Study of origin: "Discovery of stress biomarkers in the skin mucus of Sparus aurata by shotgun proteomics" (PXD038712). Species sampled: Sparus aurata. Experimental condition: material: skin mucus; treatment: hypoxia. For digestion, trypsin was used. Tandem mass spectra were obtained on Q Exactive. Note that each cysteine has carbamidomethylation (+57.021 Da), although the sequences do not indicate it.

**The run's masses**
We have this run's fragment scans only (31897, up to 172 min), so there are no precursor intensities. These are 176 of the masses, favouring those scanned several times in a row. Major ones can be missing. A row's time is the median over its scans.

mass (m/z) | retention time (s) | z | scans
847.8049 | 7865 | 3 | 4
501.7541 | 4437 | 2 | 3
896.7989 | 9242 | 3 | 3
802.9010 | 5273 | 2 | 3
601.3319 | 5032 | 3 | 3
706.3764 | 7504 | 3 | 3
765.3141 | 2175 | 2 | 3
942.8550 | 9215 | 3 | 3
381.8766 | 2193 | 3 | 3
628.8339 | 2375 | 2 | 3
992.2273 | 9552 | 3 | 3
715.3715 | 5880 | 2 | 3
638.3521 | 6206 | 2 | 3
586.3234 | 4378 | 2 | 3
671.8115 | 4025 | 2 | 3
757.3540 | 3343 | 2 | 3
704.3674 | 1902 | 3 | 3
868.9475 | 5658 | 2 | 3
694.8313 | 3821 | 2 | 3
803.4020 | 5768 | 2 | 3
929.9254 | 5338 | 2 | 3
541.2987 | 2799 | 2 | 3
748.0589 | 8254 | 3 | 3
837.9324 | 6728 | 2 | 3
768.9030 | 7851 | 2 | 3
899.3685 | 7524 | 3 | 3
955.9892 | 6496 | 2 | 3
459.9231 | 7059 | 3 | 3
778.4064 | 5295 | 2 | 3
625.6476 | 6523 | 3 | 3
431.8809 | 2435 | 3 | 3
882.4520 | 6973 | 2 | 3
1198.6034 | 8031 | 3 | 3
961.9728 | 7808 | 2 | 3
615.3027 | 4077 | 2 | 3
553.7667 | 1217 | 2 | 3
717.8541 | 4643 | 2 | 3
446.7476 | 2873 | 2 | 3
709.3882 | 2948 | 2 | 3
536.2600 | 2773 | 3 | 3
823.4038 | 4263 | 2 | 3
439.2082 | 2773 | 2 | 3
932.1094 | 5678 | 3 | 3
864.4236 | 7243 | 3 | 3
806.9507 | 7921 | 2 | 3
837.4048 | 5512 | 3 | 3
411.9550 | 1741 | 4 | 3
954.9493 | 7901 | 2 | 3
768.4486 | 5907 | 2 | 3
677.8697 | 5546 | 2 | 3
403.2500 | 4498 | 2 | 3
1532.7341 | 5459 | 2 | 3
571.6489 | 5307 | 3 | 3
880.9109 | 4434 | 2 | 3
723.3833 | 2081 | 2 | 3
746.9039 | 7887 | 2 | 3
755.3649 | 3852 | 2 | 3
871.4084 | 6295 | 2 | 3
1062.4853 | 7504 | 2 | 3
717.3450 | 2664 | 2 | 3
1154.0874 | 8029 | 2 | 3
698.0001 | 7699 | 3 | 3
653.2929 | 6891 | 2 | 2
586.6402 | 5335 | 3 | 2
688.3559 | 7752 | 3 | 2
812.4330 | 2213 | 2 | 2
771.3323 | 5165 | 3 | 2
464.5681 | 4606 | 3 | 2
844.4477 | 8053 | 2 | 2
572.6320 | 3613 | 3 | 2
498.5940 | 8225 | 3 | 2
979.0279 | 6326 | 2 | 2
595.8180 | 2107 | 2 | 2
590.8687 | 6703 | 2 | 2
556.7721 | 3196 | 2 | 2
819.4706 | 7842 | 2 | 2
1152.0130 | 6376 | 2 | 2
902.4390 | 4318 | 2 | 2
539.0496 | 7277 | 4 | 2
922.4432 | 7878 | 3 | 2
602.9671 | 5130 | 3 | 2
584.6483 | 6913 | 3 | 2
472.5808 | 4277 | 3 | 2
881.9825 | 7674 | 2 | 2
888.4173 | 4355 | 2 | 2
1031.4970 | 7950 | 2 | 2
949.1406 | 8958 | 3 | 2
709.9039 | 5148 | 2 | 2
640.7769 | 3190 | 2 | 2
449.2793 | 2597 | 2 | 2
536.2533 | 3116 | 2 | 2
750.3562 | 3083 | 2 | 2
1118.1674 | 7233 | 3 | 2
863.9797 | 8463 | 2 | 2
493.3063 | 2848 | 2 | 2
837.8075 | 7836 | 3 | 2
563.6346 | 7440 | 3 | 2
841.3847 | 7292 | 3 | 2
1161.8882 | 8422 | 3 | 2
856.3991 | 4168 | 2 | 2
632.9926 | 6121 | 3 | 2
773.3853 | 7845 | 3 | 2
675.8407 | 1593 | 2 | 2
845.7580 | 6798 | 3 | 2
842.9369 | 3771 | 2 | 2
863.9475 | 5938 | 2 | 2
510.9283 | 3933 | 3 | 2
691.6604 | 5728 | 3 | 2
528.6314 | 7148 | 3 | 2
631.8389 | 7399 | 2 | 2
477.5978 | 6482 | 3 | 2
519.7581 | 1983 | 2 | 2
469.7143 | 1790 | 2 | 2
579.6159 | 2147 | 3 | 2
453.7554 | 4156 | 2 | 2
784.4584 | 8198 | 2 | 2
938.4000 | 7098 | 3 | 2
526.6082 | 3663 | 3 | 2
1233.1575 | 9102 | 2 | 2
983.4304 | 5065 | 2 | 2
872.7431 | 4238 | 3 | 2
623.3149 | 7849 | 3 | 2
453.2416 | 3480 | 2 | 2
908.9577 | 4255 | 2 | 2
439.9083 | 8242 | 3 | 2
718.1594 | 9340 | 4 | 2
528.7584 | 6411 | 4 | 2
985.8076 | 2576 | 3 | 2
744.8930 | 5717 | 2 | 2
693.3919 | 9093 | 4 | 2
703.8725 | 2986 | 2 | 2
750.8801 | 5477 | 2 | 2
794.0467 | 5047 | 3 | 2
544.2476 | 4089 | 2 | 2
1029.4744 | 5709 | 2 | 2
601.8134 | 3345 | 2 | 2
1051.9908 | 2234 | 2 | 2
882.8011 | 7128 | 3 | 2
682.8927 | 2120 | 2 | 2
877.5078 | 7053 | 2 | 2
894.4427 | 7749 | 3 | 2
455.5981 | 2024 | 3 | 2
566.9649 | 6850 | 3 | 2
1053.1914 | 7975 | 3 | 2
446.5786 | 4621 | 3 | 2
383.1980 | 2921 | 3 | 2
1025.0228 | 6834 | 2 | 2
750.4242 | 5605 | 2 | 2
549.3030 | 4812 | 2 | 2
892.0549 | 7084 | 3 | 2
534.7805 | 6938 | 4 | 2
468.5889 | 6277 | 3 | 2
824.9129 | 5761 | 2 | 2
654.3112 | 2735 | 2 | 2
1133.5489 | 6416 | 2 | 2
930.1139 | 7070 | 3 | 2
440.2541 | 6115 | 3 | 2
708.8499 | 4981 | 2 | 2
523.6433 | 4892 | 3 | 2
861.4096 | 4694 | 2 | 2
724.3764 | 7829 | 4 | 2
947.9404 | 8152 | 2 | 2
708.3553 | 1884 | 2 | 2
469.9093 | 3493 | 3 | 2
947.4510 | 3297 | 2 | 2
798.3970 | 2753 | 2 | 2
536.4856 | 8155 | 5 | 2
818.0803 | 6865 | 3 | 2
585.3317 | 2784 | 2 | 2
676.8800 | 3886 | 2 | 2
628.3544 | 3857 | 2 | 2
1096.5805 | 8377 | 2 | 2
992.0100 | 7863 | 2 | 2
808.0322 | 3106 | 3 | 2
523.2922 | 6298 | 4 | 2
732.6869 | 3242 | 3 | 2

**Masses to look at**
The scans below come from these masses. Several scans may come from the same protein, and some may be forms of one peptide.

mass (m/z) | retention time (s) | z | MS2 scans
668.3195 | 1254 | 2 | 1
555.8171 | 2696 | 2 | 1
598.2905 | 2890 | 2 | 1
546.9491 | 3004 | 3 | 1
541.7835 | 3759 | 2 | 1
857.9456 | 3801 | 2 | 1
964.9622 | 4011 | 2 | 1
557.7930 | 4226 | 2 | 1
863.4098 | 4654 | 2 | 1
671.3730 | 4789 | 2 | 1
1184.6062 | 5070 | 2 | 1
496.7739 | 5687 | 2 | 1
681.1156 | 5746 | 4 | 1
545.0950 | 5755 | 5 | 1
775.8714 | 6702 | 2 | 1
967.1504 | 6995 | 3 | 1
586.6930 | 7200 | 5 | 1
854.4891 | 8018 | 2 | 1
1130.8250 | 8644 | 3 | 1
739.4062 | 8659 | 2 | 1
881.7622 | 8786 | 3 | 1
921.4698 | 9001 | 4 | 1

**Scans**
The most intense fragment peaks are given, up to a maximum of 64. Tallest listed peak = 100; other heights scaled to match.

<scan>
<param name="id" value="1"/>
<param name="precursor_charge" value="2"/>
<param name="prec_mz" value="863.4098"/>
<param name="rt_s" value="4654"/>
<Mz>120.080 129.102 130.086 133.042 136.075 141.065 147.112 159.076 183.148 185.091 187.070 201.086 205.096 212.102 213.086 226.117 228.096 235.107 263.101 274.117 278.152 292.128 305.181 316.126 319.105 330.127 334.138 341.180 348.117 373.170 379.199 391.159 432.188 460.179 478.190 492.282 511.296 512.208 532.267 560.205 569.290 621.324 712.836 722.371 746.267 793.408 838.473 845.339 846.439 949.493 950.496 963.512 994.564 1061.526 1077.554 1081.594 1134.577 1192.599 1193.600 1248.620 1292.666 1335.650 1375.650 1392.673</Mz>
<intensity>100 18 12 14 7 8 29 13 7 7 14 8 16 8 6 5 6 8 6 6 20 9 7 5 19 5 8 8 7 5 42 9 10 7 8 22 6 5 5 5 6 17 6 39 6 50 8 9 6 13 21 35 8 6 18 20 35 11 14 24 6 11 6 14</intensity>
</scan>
Candidates:
1. ADFGSNGNVAATEITMK | 99%
Fragment ions: y1 = 147.112, y2 = 278.152, y3 = 379.199, y4 = 492.282, y5 = 621.324, y6 = 722.371, y7 = 793.408, y9 = 963.512, y10 = 1077.554, y11 = 1134.577, y12 = 1248.620, y13 = 1335.650, y14 = 1392.673, b2 = 187.070, b3 = 334.138, b4 = 391.159, b5 = 478.190, y1-H2O = 129.102, y1-NH3 = 130.086, y8-H2O = 846.439, y14-NH3 = 1375.650, b3-H2O = 316.126, b5-H2O = 460.179, b8-NH3 = 746.267, b9-NH3 = 845.339, a2 = 159.076, internal-FG = 205.096, internal-DF-CO = 235.107, internal-DF = 263.101, internal-FGS-H2O = 274.117, internal-FGS = 292.128, internal-AATE = 373.170, Imm-F = 120.080

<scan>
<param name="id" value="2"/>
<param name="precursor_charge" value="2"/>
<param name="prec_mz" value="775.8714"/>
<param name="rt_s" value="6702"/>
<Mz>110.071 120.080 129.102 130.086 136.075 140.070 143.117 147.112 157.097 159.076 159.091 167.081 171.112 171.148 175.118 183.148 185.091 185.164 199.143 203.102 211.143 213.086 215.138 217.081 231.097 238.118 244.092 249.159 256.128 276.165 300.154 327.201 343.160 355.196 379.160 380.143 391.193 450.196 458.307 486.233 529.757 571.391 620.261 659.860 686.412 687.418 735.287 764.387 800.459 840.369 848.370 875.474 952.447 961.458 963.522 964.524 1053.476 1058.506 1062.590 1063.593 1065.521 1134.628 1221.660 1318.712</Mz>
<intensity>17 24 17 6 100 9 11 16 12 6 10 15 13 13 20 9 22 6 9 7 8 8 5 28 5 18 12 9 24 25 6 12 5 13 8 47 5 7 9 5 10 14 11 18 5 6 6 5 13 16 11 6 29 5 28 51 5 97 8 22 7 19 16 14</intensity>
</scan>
Candidates:
1. TDYIPLLDNDDTR | 99%
Fragment ions: y1 = 175.118, y2 = 276.165, y3 = 391.193, y5 = 620.261, y6 = 735.287, y7 = 848.370, y8 = 961.458, y9 = 1058.506, y9 2+ = 529.757, b2 = 217.081, b3 = 380.143, internal-LDN = 343.160, Imm-Y = 136.075
Looks chimeric with: ETPSAVYNDIGLLR (2+), giving b2 = 231.097, y4 = 458.307, y5 = 571.391, y6 = 686.412, y7 = 800.459, y8 = 963.522, y9 = 1062.590

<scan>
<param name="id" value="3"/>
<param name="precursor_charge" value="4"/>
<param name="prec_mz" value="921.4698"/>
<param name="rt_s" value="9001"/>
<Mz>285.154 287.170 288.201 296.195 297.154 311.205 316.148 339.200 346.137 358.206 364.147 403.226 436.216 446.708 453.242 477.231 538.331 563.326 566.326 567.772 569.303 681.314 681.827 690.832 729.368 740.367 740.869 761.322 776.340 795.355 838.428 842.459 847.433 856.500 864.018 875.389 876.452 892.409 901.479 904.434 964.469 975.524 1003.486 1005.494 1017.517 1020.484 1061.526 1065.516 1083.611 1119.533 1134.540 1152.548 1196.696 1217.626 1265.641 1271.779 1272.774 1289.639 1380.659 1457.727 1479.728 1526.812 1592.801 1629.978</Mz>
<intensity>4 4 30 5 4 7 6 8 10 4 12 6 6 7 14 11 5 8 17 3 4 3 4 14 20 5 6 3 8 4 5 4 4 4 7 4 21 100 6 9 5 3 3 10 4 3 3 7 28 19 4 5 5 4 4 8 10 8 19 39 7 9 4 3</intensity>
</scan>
Candidates:
1. DTFLKPDFTSLDVLTFAGSGIPAGINIPNYDDIR | 99%
Fragment ions: y2 = 288.201, y3 = 403.226, y5 = 681.314, y6 = 795.355, y7 = 892.409, y7 2+ = 446.708, y8 = 1005.494, y9 = 1119.533, y11 = 1289.639, y13 = 1457.727, y13 2+ = 729.368, b3 = 364.147, b4 = 477.231, b8 = 964.469, b9 = 1065.516, b10 = 1152.548, b11 = 1265.641, b12 = 1380.659, b12 2+ = 690.832, b13 = 1479.728, b13 2+ = 740.367, b14 = 1592.801, b15 2+ = 847.433, y7-NH3 = 875.389, b3-H2O = 346.137, b10-H2O = 1134.540, b10-H2O 2+ = 567.772, b12-H2O 2+ = 681.827, b15-H2O 2+ = 838.428, internal-GIN = 285.154, internal-SLD = 316.148, internal-GIPA = 339.200, internal-PAGIN = 453.242, internal-PAGINI = 566.326, b13 2+ M+1 = 740.869

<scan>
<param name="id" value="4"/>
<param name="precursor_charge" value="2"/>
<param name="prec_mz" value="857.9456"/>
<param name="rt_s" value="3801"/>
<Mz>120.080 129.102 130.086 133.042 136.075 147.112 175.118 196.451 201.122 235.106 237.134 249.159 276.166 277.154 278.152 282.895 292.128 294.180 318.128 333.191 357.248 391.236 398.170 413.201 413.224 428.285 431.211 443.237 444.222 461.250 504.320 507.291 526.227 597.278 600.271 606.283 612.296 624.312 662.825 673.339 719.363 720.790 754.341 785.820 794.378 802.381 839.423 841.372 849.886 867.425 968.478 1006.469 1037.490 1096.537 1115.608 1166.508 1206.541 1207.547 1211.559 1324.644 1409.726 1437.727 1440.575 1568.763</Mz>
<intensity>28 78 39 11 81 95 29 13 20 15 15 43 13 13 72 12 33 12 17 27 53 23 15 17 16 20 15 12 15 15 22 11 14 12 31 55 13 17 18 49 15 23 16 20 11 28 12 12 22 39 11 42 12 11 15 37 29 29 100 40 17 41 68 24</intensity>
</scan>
Candidates:
1. AERENPGLTQDIIMK | 99%
Fragment ions: y1 = 147.112, y2 = 278.152, y3 = 391.236, y4 = 504.320, y10 = 1115.608, b5 = 600.271, b7 = 754.341, b8 = 867.425, b9 = 968.478, b10 = 1096.537, b11 = 1211.559, b11 2+ = 606.283, b12 = 1324.644, b12 2+ = 662.825, b13 = 1437.727, b13 2+ = 719.363, b14 = 1568.763, y1-H2O = 129.102, y1-NH3 = 130.086, b11-H2O 2+ = 597.278, a13 = 1409.726, internal-PGLTQD = 612.296
Looks chimeric with: YIGGCCGFEPYHTR (2+), giving y1 = 175.118, y2 = 276.166, b2 = 277.154, y3 = 413.224, y5 = 673.339, y6 = 802.381, y8 = 1006.469, y12 = 1440.575

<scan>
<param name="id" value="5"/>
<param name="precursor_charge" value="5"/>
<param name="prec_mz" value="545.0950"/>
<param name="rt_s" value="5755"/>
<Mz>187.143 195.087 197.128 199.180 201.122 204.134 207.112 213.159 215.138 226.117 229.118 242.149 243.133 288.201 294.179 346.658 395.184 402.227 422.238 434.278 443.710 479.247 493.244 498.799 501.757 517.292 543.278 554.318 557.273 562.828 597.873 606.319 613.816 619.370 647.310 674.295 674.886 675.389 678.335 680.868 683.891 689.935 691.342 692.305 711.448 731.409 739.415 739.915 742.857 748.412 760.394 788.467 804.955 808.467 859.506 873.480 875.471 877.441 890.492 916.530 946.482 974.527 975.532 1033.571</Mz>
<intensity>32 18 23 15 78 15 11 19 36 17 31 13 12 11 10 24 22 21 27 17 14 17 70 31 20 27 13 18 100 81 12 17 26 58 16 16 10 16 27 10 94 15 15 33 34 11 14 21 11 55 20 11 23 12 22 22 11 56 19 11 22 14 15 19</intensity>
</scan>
Candidates:
1. HGSVSSHPPVQIEELQERPGGILVR | 99%
Fragment ions: y7 = 711.448, y8 2+ = 434.278, y9 2+ = 498.799, y10 2+ = 562.828, y11 2+ = 619.370, y12 2+ = 683.891, y13 2+ = 748.412, y14 2+ = 804.955, b2 = 195.087, b7 = 692.305, b7 2+ = 346.658, b8 2+ = 395.184, b9 2+ = 443.710, b10 2+ = 493.244, b11 2+ = 557.273, b12 2+ = 613.816, b13 2+ = 678.335, b14 2+ = 742.857, y10-NH3 2+ = 554.318, y12-H2O 2+ = 674.886, b7-H2O = 674.295, internal-PV = 197.128, internal-LV = 213.159, internal-IE-CO = 215.138, internal-QI = 242.149, internal-IE = 243.133, internal-PPV = 294.179, internal-PPVQ = 422.238, y12-H2O 2+ M+1 = 675.389

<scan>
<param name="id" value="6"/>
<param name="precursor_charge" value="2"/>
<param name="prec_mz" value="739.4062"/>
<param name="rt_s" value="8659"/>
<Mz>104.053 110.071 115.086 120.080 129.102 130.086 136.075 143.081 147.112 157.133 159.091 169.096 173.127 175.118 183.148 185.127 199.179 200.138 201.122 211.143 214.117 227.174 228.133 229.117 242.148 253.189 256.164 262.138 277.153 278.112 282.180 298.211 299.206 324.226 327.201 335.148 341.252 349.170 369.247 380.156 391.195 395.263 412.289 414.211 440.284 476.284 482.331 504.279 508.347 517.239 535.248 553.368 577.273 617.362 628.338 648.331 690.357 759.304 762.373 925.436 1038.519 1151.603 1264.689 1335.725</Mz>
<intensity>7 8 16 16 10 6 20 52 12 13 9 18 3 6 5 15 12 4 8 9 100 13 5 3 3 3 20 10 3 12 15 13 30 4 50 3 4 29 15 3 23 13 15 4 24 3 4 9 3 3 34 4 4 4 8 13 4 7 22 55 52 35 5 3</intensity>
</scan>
Candidates:
1. AAALLLYNLWSDK | 99%
Fragment ions: y1 = 147.112, y2 = 262.138, y3 = 349.170, y4 = 535.248, y5 = 648.331, y6 = 762.373, y7 = 925.436, y8 = 1038.519, y9 = 1151.603, y10 = 1264.689, y11 = 1335.725, b2 = 143.081, b3 = 214.117, b4 = 327.201, b5 = 440.284, b6 = 553.368, y1-H2O = 129.102, y1-NH3 = 130.086, y4-H2O = 517.239, a2 = 115.086, a4 = 299.206, a5 = 412.289, internal-AL-CO = 157.133, internal-AL = 185.127, internal-LL-CO = 199.179, internal-NL-CO = 200.138, internal-LL = 227.174, internal-NL = 228.133, internal-AAL = 256.164, internal-LY = 277.153, internal-YN = 278.112, internal-ALL = 298.211, internal-AALL = 369.247, internal-LYN = 391.195, internal-NLW = 414.211, internal-LLYN = 504.279, internal-YNLW = 577.273, Imm-Y = 136.075, Imm-W = 159.091

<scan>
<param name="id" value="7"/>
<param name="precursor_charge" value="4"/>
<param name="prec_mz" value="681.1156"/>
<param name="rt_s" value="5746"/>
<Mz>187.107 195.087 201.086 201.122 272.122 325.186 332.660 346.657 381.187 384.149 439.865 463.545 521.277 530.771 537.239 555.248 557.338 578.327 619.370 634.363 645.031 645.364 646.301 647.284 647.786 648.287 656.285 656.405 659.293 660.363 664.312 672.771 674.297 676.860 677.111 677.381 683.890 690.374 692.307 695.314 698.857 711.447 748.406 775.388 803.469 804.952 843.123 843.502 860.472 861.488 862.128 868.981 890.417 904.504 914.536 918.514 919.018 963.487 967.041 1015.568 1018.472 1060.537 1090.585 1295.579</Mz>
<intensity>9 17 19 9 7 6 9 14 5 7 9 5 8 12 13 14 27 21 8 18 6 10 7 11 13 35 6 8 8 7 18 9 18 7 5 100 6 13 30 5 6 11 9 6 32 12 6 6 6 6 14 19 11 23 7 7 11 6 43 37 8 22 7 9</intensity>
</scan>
The same neutral mass as scan 5, at another charge and at about the same time. Shared peaks include that scan's b2, b7, b7 2+, y7, y11 2+, y12 2+, y13 2+ and y14 2+.
Candidates:
1. HGSVSSHPPVQIEELQERPGGILVR | 99%
Fragment ions: y7 = 711.447, y11 2+ = 619.370, y12 2+ = 683.890, y13 2+ = 748.406, y14 2+ = 804.952, y15 2+ = 868.981, y16 2+ = 918.514, y17 2+ = 967.041, y17 3+ = 645.031, y18 2+ = 1015.568, y18 3+ = 677.381, y23 3+ = 843.123, y24 3+ = 862.128, b2 = 195.087, b4 = 381.187, b6 = 555.248, b7 = 692.307, b7 2+ = 346.657, y15-NH3 2+ = 860.472, b6-H2O = 537.239, b7-H2O = 674.297, a7 = 664.312, precursor-NH3 4+ = 676.860, internal-SV = 187.107, internal-PVQ = 325.186, y17 3+ M+1 = 645.364, precursor-NH3 4+ M+1 = 677.111, y16 2+ M+1 = 919.018

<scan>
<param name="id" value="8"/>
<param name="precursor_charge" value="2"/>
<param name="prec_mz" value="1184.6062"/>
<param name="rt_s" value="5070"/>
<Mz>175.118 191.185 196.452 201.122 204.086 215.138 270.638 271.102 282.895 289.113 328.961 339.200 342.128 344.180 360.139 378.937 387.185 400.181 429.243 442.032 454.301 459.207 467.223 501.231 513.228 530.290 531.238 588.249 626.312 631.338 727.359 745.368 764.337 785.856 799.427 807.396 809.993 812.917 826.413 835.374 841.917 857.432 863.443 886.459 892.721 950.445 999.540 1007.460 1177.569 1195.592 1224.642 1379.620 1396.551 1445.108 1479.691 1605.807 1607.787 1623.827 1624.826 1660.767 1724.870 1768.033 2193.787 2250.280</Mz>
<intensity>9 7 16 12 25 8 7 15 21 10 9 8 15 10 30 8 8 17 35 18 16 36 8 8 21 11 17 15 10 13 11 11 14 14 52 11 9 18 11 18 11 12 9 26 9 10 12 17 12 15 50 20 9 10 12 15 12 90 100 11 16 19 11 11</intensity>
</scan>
Candidates:
1. SNSLELTPSNTPQLSPATTPANK | 99%
Fragment ions: y4 = 429.243, y5 = 530.290, y6 = 631.338, y8 = 799.427, y9 = 886.459, y10 = 999.540, y12 = 1224.642, y16 = 1623.827, y17 = 1724.870, b3 = 289.113, b5 = 531.238, b7 = 745.368, y16-H2O = 1605.807, b3-H2O = 271.102, b5-H2O = 513.228, b6-H2O = 626.312, b7-H2O = 727.359, internal-PQL = 339.200, internal-ELT = 344.180, internal-TPSN = 400.181, y16 M+1 = 1624.826

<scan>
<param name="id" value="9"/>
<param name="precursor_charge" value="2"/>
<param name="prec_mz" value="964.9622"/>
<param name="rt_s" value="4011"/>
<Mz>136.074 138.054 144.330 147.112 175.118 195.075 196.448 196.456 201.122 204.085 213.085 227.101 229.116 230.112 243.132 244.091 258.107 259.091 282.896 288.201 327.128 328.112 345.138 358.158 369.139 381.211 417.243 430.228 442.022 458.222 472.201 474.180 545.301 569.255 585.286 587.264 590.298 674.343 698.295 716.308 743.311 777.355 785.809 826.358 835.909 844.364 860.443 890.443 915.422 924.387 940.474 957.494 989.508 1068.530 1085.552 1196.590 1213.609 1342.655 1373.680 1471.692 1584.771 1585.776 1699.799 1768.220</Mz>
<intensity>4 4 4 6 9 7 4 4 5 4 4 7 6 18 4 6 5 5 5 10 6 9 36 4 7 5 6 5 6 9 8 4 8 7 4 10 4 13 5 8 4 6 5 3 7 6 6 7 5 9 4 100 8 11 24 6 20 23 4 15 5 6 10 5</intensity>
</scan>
Candidates:
1. TQDLEEQQPSVEQELR | 99%
Fragment ions: y1 = 175.118, y2 = 288.201, y3 = 417.243, y4 = 545.301, y5 = 674.343, y7 = 860.443, y8 = 957.494, y9 = 1085.552, y10 = 1213.609, y11 = 1342.655, y12 = 1471.692, y13 = 1584.771, y14 = 1699.799, b2 = 230.112, b3 = 345.138, b4 = 458.222, b5 = 587.264, b6 = 716.308, b7 = 844.364, y8-NH3 = 940.474, y9-NH3 = 1068.530, y10-NH3 = 1196.590, b2-NH3 = 213.085, b3-H2O = 327.128, b3-NH3 = 328.112, b5-H2O = 569.255, b6-H2O = 698.295, b7-H2O = 826.358, a4 = 430.228, internal-DL-CO = 201.122, internal-DL = 229.116, internal-LE = 243.132, internal-QD = 244.091, internal-EQ = 258.107, internal-EE = 259.091, internal-DLE = 358.158, y13 M+1 = 1585.776

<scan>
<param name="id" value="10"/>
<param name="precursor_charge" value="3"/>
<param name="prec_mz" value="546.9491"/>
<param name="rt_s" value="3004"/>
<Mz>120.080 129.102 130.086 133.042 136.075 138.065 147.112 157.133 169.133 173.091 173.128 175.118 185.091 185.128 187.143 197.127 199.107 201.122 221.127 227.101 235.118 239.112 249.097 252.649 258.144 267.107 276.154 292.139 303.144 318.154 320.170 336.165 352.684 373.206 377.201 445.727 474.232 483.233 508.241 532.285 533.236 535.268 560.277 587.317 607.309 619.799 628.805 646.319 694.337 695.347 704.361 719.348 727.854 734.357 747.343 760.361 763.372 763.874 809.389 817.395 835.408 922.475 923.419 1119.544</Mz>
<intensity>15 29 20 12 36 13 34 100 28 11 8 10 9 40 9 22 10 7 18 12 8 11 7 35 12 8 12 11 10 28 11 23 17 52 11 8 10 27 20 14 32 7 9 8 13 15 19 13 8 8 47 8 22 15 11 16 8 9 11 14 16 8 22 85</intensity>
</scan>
Candidates:
1. LAPTHPVYNICPEK | 99%
Fragment ions: y1 = 147.112, y2 = 276.154, y3 = 373.206, y4 = 533.236, y5 = 646.319, y6 = 760.361, y7 = 923.419, y9 = 1119.544, y9 2+ = 560.277, y10 2+ = 628.805, y12 2+ = 727.854, y13 2+ = 763.372, b2 = 185.128, y1-H2O = 129.102, y1-NH3 = 130.086, y2-H2O = 258.144, y10-H2O 2+ = 619.799, a2 = 157.133, internal-PV-CO = 169.133, internal-PV = 197.127, internal-PT = 199.107, internal-PE = 227.101, internal-HP = 235.118, internal-TH = 239.112, internal-PTH-H2O = 318.154, internal-PTH = 336.165, internal-PVYN = 474.232, internal-PTHPV = 532.285, internal-PVYNI = 587.317, internal-PTHPVY = 695.347, internal-PVYNIC = 747.343, Imm-C(cam) = 133.042, Imm-Y = 136.075, y13 2+ M+1 = 763.874

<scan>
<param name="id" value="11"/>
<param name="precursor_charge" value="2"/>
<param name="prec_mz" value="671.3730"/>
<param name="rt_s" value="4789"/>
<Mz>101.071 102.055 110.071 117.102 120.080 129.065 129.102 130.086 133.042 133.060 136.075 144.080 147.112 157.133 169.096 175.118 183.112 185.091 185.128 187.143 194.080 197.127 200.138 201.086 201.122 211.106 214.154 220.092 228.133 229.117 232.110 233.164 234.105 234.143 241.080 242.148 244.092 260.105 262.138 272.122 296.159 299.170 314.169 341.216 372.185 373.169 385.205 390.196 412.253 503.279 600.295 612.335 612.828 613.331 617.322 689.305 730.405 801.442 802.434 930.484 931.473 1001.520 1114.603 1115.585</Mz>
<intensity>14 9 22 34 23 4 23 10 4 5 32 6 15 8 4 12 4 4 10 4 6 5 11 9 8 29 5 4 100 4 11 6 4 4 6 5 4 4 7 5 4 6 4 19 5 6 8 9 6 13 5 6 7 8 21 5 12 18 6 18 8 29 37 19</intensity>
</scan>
Candidates:
1. VQLAEAINLQDK | 99%
Fragment ions: y1 = 147.112, y2 = 262.138, y3 = 390.196, y4 = 503.279, y5 = 617.322, y6 = 730.405, y7 = 801.442, y8 = 930.484, y9 = 1001.520, y10 = 1114.603, b2 = 228.133, b3 = 341.216, b4 = 412.253, b6 = 612.335, y1-H2O = 129.102, y1-NH3 = 130.086, y3-H2O = 372.185, y3-NH3 = 373.169, y5-NH3 = 600.295, y11-H2O 2+ = 612.828, b2-NH3 = 211.106, a2 = 200.138, internal-LA-CO = 157.133, internal-LA = 185.128, internal-AE = 201.086, internal-QL-CO = 214.154, internal-QL = 242.148, internal-QD = 244.092, internal-AEA = 272.122, internal-LAE-H2O = 296.159, internal-AIN = 299.170, internal-LAE = 314.169, internal-LAEA = 385.205, Imm-Q = 101.071, Imm-E = 102.055, y11-H2O 2+ M+1 = 613.331

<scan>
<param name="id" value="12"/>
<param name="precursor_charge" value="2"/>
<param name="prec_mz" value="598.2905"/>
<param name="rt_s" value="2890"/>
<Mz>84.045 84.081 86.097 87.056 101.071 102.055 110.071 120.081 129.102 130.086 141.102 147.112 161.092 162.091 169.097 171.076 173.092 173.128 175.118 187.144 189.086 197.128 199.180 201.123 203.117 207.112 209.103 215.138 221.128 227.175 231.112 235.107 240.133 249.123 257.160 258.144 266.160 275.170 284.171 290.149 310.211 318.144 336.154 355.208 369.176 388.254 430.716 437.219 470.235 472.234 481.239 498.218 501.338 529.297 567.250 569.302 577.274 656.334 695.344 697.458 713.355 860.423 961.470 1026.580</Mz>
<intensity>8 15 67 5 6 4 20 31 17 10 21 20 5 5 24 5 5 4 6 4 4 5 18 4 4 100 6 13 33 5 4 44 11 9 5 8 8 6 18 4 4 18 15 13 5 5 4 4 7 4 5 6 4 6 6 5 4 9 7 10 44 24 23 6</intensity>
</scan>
Candidates:
1. SFTFGSVDAHK | 99%
Fragment ions: y1 = 147.112, y2 = 284.171, y3 = 355.208, y4 = 470.235, y5 = 569.302, y6 = 656.334, y7 = 713.355, y8 = 860.423, y8 2+ = 430.716, y9 = 961.470, y9 2+ = 481.239, b2 = 235.107, b3 = 336.154, y1-H2O = 129.102, y1-NH3 = 130.086, y2-H2O = 266.160, y7-H2O = 695.344, y9-H2O 2+ = 472.234, b3-H2O = 318.144, a2 = 207.112, internal-AH = 209.103, internal-FT-CO = 221.128, internal-FT-H2O = 231.112, internal-FT = 249.123, Imm-K-NH3 = 84.081, Imm-H = 110.071, Imm-F = 120.081

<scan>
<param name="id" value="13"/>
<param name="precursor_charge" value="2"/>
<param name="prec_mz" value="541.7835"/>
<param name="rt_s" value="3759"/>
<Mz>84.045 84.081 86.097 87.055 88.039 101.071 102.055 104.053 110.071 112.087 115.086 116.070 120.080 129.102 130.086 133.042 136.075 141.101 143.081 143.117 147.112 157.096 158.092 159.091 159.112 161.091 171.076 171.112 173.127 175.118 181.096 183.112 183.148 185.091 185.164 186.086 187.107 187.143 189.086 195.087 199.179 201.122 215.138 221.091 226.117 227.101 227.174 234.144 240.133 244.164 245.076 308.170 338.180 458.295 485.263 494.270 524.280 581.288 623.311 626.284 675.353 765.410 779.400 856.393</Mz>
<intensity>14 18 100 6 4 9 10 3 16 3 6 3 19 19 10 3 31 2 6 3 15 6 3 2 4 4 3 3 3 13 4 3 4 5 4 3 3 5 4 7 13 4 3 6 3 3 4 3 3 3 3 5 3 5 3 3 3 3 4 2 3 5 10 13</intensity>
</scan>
Candidates:
1. LLSNMSVYR | 85%
2. something else | 15%
Fragment ions: y1 = 175.118, y2 = 338.180, y4 = 524.280, y7 = 856.393, b2 = 227.174, y1-NH3 = 158.092, a2 = 199.179, Imm-L/I = 86.097, Imm-N = 87.055, Imm-M = 104.053, Imm-R-NH3 = 112.087, Imm-Y = 136.075

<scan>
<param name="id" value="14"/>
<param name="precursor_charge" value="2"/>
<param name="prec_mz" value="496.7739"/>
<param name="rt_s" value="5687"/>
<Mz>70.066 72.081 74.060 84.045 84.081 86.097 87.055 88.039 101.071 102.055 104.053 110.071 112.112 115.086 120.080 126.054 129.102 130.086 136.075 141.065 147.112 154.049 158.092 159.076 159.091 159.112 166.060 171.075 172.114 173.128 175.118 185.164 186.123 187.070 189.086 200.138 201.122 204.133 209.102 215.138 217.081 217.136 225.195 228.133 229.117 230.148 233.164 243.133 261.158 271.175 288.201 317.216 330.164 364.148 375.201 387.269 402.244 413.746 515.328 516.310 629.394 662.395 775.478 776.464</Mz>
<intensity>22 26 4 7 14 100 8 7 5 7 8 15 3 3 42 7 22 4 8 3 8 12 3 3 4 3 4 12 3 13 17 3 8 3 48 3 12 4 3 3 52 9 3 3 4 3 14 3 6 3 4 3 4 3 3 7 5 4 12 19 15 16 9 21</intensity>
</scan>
Candidates:
1. SEFLEVLR | 99%
Fragment ions: y1 = 175.118, y2 = 288.201, y3 = 387.269, y4 = 516.310, y5 = 629.394, y6 = 776.464, b2 = 217.081, b3 = 364.148, y1-NH3 = 158.092, y2-NH3 = 271.175, a2 = 189.086, internal-EV-CO = 201.122, internal-LE-CO = 215.138, internal-EV = 229.117, internal-FL-CO = 233.164, internal-LE = 243.133, internal-FL = 261.158, Imm-V = 72.081, Imm-E-H2O = 84.045, Imm-L/I = 86.097, Imm-E = 102.055, Imm-F = 120.080

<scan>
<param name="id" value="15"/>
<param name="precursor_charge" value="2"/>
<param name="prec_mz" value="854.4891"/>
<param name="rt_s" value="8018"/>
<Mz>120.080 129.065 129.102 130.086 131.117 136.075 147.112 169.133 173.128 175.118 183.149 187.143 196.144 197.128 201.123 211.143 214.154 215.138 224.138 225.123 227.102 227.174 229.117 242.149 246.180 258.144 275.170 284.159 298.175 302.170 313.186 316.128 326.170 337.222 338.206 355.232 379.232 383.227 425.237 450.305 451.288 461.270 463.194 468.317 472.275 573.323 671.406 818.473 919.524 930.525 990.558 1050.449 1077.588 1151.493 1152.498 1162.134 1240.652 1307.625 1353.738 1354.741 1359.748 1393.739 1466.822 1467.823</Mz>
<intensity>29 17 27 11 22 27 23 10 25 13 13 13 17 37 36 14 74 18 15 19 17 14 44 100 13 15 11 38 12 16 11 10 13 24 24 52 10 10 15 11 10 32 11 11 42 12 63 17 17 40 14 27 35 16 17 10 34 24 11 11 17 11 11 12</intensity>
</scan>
Candidates:
1. QILLYSATFPISVQK | 70%
2. QILLYSATFPLSVQK | 30%
Leucine and isoleucine cannot be told apart here.
Fragment ions (best match): y1 = 147.112, y2 = 275.170, y4 = 461.270, y6 = 671.406, y7 = 818.473, y8 = 919.524, y9 = 990.558, y10 = 1077.588, y11 = 1240.652, y12 = 1353.738, y13 = 1466.822, b2 = 242.149, b3 = 355.232, b4 = 468.317, y1-H2O = 129.102, y1-NH3 = 130.086, y2-NH3 = 258.144, b2-H2O = 224.138, b2-NH3 = 225.123, b3-H2O = 337.222, b3-NH3 = 338.206, b4-H2O = 450.305, b4-NH3 = 451.288, a2 = 214.154, internal-IS-CO = 173.128, internal-PI-CO = 183.149, internal-IS = 201.123, internal-PI = 211.143, internal-IL = 227.174, internal-PIS = 298.175, Imm-F = 120.080, Imm-Y = 136.075, y12 M+1 = 1354.741, y13 M+1 = 1467.823

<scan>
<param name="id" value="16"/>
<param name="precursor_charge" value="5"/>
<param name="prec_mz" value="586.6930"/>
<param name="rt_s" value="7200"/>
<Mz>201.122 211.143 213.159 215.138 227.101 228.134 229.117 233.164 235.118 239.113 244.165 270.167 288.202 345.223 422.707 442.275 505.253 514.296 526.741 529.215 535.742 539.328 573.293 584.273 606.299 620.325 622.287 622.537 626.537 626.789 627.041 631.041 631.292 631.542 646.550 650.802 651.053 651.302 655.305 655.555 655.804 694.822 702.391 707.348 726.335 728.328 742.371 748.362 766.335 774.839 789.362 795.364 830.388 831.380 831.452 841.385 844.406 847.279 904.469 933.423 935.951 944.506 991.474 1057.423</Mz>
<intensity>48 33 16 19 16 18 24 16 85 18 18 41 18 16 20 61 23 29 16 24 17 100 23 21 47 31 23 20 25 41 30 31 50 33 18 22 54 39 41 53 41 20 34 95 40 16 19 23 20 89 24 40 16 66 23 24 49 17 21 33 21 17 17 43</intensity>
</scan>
Candidates:
1. VVLPHTTGSDRISDPESFFHTTGCLR | 90%
Fragment ions: y2 = 288.202, y4 = 505.253, y5 = 606.299, y6 = 707.348, y7 = 844.406, y7 2+ = 422.707, y8 = 991.474, y12 2+ = 726.335, y21 3+ = 795.364, y13-H2O 2+ = 774.839

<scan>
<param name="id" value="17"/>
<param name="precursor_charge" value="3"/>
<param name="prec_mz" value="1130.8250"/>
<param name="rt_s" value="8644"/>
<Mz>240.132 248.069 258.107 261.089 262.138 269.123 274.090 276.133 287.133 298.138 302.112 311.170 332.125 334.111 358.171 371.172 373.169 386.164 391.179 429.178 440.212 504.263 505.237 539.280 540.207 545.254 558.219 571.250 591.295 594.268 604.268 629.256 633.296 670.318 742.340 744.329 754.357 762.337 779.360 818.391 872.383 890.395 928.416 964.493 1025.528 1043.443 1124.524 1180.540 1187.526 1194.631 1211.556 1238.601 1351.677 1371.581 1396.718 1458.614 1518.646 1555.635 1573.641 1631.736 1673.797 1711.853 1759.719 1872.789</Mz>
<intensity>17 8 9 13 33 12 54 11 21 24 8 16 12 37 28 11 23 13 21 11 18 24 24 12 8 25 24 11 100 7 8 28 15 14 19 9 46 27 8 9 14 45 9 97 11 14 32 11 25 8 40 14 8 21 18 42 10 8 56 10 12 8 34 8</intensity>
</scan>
Candidates:
1. ASQAFQEQPAEMEALWDSCSCP[Oxidation]LFSLEDK | 99%
Fragment ions: y2 = 262.138, y3 = 391.179, y4 = 504.263, y5 = 591.295, y8 = 964.493, y9 = 1124.524, y10 = 1211.556, y11 = 1371.581, y12 = 1458.614, y13 = 1573.641, y14 = 1759.719, y15 = 1872.789, b3 = 287.133, b4 = 358.171, b5 = 505.237, b6 = 633.296, b7 = 762.337, b8 = 890.395, b11 = 1187.526, b14 = 1518.646, b15 = 1631.736, y3-H2O = 373.169, y13-H2O = 1555.635, b3-H2O = 269.123, b7-H2O = 744.329, b8-H2O = 872.383, internal-SC = 248.069, internal-QE = 258.107, internal-EM = 261.089, internal-FQ = 276.133, internal-PAE = 298.138, internal-WD = 302.112, internal-AEM = 332.125, internal-QEQ = 386.164, internal-PAEM = 429.178, internal-PAEME = 558.219, internal-PAEMEA = 629.256

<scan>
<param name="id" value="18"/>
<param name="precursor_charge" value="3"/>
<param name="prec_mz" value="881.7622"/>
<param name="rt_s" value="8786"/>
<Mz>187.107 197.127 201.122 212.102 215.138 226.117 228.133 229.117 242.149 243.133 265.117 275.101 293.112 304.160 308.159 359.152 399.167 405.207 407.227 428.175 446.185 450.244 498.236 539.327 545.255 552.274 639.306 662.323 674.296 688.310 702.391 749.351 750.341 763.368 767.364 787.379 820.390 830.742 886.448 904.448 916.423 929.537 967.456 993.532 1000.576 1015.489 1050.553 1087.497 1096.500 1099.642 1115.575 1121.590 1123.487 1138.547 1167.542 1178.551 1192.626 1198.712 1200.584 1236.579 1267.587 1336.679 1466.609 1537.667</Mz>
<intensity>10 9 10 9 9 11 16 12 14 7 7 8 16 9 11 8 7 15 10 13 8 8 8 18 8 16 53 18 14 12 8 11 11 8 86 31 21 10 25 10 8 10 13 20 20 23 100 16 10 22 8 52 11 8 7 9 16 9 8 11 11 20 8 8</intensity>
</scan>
Candidates:
1. VSGDSVELVEYEGSAAGLIQSFTER | 99%
Fragment ions: y2 = 304.160, y3 = 405.207, y4 = 552.274, y5 = 639.306, y6 = 767.364, y8 = 993.532, y9 = 1050.553, y10 = 1121.590, y11 = 1192.626, y13 = 1336.679, y22 2+ = 1200.584, b2 = 187.107, b4 = 359.152, b5 = 446.185, b6 = 545.255, b7 = 674.296, b8 = 787.379, b9 = 886.448, b10 = 1015.489, b11 = 1178.551, y6-H2O = 749.351, y6-NH3 = 750.341, b3-H2O = 226.117, b5-H2O = 428.175, internal-VE-CO = 201.122, internal-EL-CO = 215.138, internal-VE = 229.117, internal-IQ = 242.149, internal-EL = 243.133, internal-EY-CO = 265.117, internal-EY-H2O = 275.101, internal-EY = 293.112

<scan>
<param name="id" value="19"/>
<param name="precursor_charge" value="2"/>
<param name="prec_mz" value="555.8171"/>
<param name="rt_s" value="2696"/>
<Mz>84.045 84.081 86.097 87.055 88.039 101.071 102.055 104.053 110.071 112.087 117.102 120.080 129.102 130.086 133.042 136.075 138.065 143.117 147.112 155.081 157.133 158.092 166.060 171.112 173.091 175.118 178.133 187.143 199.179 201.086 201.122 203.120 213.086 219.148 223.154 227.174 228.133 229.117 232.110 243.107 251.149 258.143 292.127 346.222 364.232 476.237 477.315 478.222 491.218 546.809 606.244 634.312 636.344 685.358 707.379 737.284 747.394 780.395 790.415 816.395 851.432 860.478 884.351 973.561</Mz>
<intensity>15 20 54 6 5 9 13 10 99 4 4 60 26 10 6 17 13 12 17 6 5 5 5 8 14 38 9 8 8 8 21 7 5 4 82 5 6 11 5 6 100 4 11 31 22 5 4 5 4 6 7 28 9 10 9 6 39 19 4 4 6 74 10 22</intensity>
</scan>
Candidates:
1. HLIIGVTSDR | 99%
Fragment ions: y1 = 175.118, y4 = 478.222, y6 = 634.312, y7 = 747.394, y8 = 860.478, y9 = 973.561, b2 = 251.149, b3 = 364.232, b4 = 477.315, y1-NH3 = 158.092, b3-H2O = 346.222, a2 = 223.154, precursor-H2O 2+ = 546.809, internal-IG-CO = 143.117, internal-IG = 171.112, internal-LI-CO = 199.179, internal-VT = 201.122, internal-LI = 227.174, internal-GVT = 258.143, Imm-L/I = 86.097, Imm-D = 88.039, Imm-H = 110.071, Imm-R-NH3 = 112.087

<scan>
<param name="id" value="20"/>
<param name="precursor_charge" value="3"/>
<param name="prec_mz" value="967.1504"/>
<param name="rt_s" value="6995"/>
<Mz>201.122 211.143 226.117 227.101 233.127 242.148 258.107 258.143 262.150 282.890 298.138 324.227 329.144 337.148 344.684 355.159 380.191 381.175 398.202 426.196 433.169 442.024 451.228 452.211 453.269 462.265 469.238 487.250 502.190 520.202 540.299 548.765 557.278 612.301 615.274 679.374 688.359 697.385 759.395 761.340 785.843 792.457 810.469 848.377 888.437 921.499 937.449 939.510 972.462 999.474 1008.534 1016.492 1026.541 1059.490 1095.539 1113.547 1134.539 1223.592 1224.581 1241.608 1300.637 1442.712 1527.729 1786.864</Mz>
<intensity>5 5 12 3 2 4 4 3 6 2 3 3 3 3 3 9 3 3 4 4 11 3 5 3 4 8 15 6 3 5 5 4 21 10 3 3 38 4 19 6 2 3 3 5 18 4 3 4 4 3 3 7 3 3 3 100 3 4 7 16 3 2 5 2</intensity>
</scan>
Candidates:
1. SLGTGAPIIESPYGDSIQPQEAPESISR | 99%
Fragment ions: y2 = 262.150, y4 = 462.265, y6 = 688.359, y6 2+ = 344.684, y7 = 759.395, y8 = 888.437, y9 = 1016.492, y10 = 1113.547, y10 2+ = 557.278, y11 = 1241.608, y17 2+ = 937.449, b2 = 201.122, b3 = 258.143, b6 = 487.250, b8 = 697.385, b9 = 810.469, b10 = 939.510, b11 = 1026.541, b18 = 1786.864, y9-NH3 = 999.474, y10-H2O = 1095.539, y10-NH3 2+ = 548.765, y11-H2O = 1223.592, y11-NH3 = 1224.581, y11-H2O 2+ = 612.301, b5-H2O = 398.202, b6-H2O = 469.238, b8-H2O = 679.374, b9-H2O = 792.457, b10-H2O = 921.499, b11-H2O = 1008.534, b16-H2O = 1527.729, internal-PI = 211.143, internal-QP = 226.117, internal-PE = 227.101, internal-IQ = 242.148, internal-QE = 258.107, internal-EAP = 298.138, internal-PII = 324.227, internal-QEA = 329.144, internal-PQE-H2O = 337.148, internal-PQE = 355.159, internal-PQEA = 426.196, internal-PYGD = 433.169, internal-PIIE = 453.269, internal-PYGDS = 520.202, internal-PIIES = 540.299

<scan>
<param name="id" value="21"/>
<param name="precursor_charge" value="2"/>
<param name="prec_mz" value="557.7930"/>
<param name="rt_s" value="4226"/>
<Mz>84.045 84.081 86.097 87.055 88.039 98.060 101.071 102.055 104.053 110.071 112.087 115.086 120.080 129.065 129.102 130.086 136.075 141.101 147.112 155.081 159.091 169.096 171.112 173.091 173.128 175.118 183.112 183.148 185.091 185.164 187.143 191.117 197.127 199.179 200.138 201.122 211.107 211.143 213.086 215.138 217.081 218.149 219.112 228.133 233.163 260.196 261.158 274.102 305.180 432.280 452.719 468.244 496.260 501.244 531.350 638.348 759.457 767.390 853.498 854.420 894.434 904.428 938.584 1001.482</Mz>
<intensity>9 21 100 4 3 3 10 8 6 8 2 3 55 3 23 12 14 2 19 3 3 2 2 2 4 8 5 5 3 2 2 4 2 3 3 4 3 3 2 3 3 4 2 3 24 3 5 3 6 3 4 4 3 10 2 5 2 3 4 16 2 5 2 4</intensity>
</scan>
Candidates:
1. LFSEGLYSAK | 99%
Fragment ions: y1 = 147.112, y2 = 218.149, y3 = 305.180, y4 = 468.244, y6 = 638.348, y7 = 767.390, y8 = 854.420, y9 = 1001.482, y9 2+ = 501.244, b2 = 261.158, y1-H2O = 129.102, y1-NH3 = 130.086, y2-H2O = 200.138, y2-NH3 = 201.122, a2 = 233.163, internal-GL = 171.112, internal-SE = 217.081, internal-SEG = 274.102, Imm-E-H2O = 84.045, Imm-K-NH3 = 84.081, Imm-L/I = 86.097, Imm-E = 102.055, Imm-F = 120.080, Imm-Y = 136.075

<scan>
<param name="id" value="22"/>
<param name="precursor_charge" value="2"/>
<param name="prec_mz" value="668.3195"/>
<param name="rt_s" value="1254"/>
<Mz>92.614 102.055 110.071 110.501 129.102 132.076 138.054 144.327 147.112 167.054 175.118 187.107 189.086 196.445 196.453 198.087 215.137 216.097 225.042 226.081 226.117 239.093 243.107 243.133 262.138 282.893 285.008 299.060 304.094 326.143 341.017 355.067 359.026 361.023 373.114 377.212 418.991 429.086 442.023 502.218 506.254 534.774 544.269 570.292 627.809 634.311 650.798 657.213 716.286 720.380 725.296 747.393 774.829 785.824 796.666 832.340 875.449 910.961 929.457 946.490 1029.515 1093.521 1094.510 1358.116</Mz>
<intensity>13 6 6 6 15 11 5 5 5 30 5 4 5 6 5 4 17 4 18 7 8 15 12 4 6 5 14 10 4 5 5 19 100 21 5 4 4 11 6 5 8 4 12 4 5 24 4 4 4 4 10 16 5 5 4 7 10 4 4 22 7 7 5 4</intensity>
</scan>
Candidates:
1. NQM[Oxidation]AQIQETTR | 99%
Fragment ions: y1 = 175.118, y3 = 377.212, y4 = 506.254, y5 = 634.311, y6 = 747.393, y7 = 875.449, y8 = 946.490, y9 = 1093.521, b2 = 243.107, y8-NH3 = 929.457, b2-NH3 = 226.081, b3-CH4SO = 326.143, b3-NH3 = 373.114, Imm-E = 102.055

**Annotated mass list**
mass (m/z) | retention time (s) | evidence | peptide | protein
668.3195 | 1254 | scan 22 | NQM[Oxidation]AQIQETTR | GAPVD1
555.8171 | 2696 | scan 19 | HLIIGVTSDR | ATP5F1C
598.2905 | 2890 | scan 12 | SFTFGSVDAHK | DPP3
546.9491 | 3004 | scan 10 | LAPTHPVYNICPEK | FNTB
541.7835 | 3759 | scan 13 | LLSNMSVYR | PKP1
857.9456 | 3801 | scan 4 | AERENPGLTQDIIMK | PDCD10
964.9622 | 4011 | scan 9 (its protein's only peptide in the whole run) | TQDLEEQQPSVEQELR | micall2b (rests on one peptide)
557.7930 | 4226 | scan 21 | LFSEGLYSAK | GAPVD1
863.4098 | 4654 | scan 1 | ADFGSNGNVAATEITMK | PKP1
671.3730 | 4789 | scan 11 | VQLAEAINLQDK | GAPVD1
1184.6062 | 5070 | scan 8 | SNSLELTPSNTPQLSPATTPANK | GAPVD1
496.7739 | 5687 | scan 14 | SEFLEVLR | Thyroxine-binding globulin (A0A671VSM1)
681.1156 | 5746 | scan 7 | HGSVSSHPPVQIEELQERPGGILVR | Cytokine receptor-like factor 3 (A0A671X5X8)
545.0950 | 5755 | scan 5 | HGSVSSHPPVQIEELQERPGGILVR | Cytokine receptor-like factor 3 (A0A671X5X8)
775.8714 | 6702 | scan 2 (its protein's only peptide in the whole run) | TDYIPLLDNDDTR | Uncharacterized protein (A0A671YHV3) (rests on one peptide)
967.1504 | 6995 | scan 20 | SLGTGAPIIESPYGDSIQPQEAPESISR | CSTF2
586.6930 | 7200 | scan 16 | VVLPHTTGSDRISDPESFFHTTGCLR | PKP1
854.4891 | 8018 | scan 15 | QILLYSATFPISVQK (I or L uncertain) | RNA helicase (A0A671Z2Y9)
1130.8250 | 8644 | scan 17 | ASQAFQEQPAEMEALWDSCSCP[Oxidation]LFSLEDK | DPP3
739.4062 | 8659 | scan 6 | AAALLLYNLWSDK | PKP1
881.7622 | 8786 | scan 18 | VSGDSVELVEYEGSAAGLIQSFTER | DPP3
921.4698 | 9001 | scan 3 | DTFLKPDFTSLDVLTFAGSGIPAGINIPNYDDIR | DPP3

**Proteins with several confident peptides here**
- Scans 1, 6, 13 and 16: 4 peptides of Plakophilin 1b (PKP1, A0A671YUV4). These scans cover residues 160-168, 261-277, 408-433 and 710-722 of its 754 residues.
- Scans 3, 12, 17 and 18: 4 peptides of Dipeptidyl peptidase 3 (DPP3, A0A671VIP8). These scans cover residues 129-157, 281-291, 363-396 and 680-704 of its 728 residues.
- Scans 8, 11, 21 and 22: 4 peptides of GTPase-activating protein and VPS9 domain-containing protein 1 (GAPVD1, A0A671UMW0). These scans cover residues 184-193, 451-473 and 1171-1193 of its 1485 residues.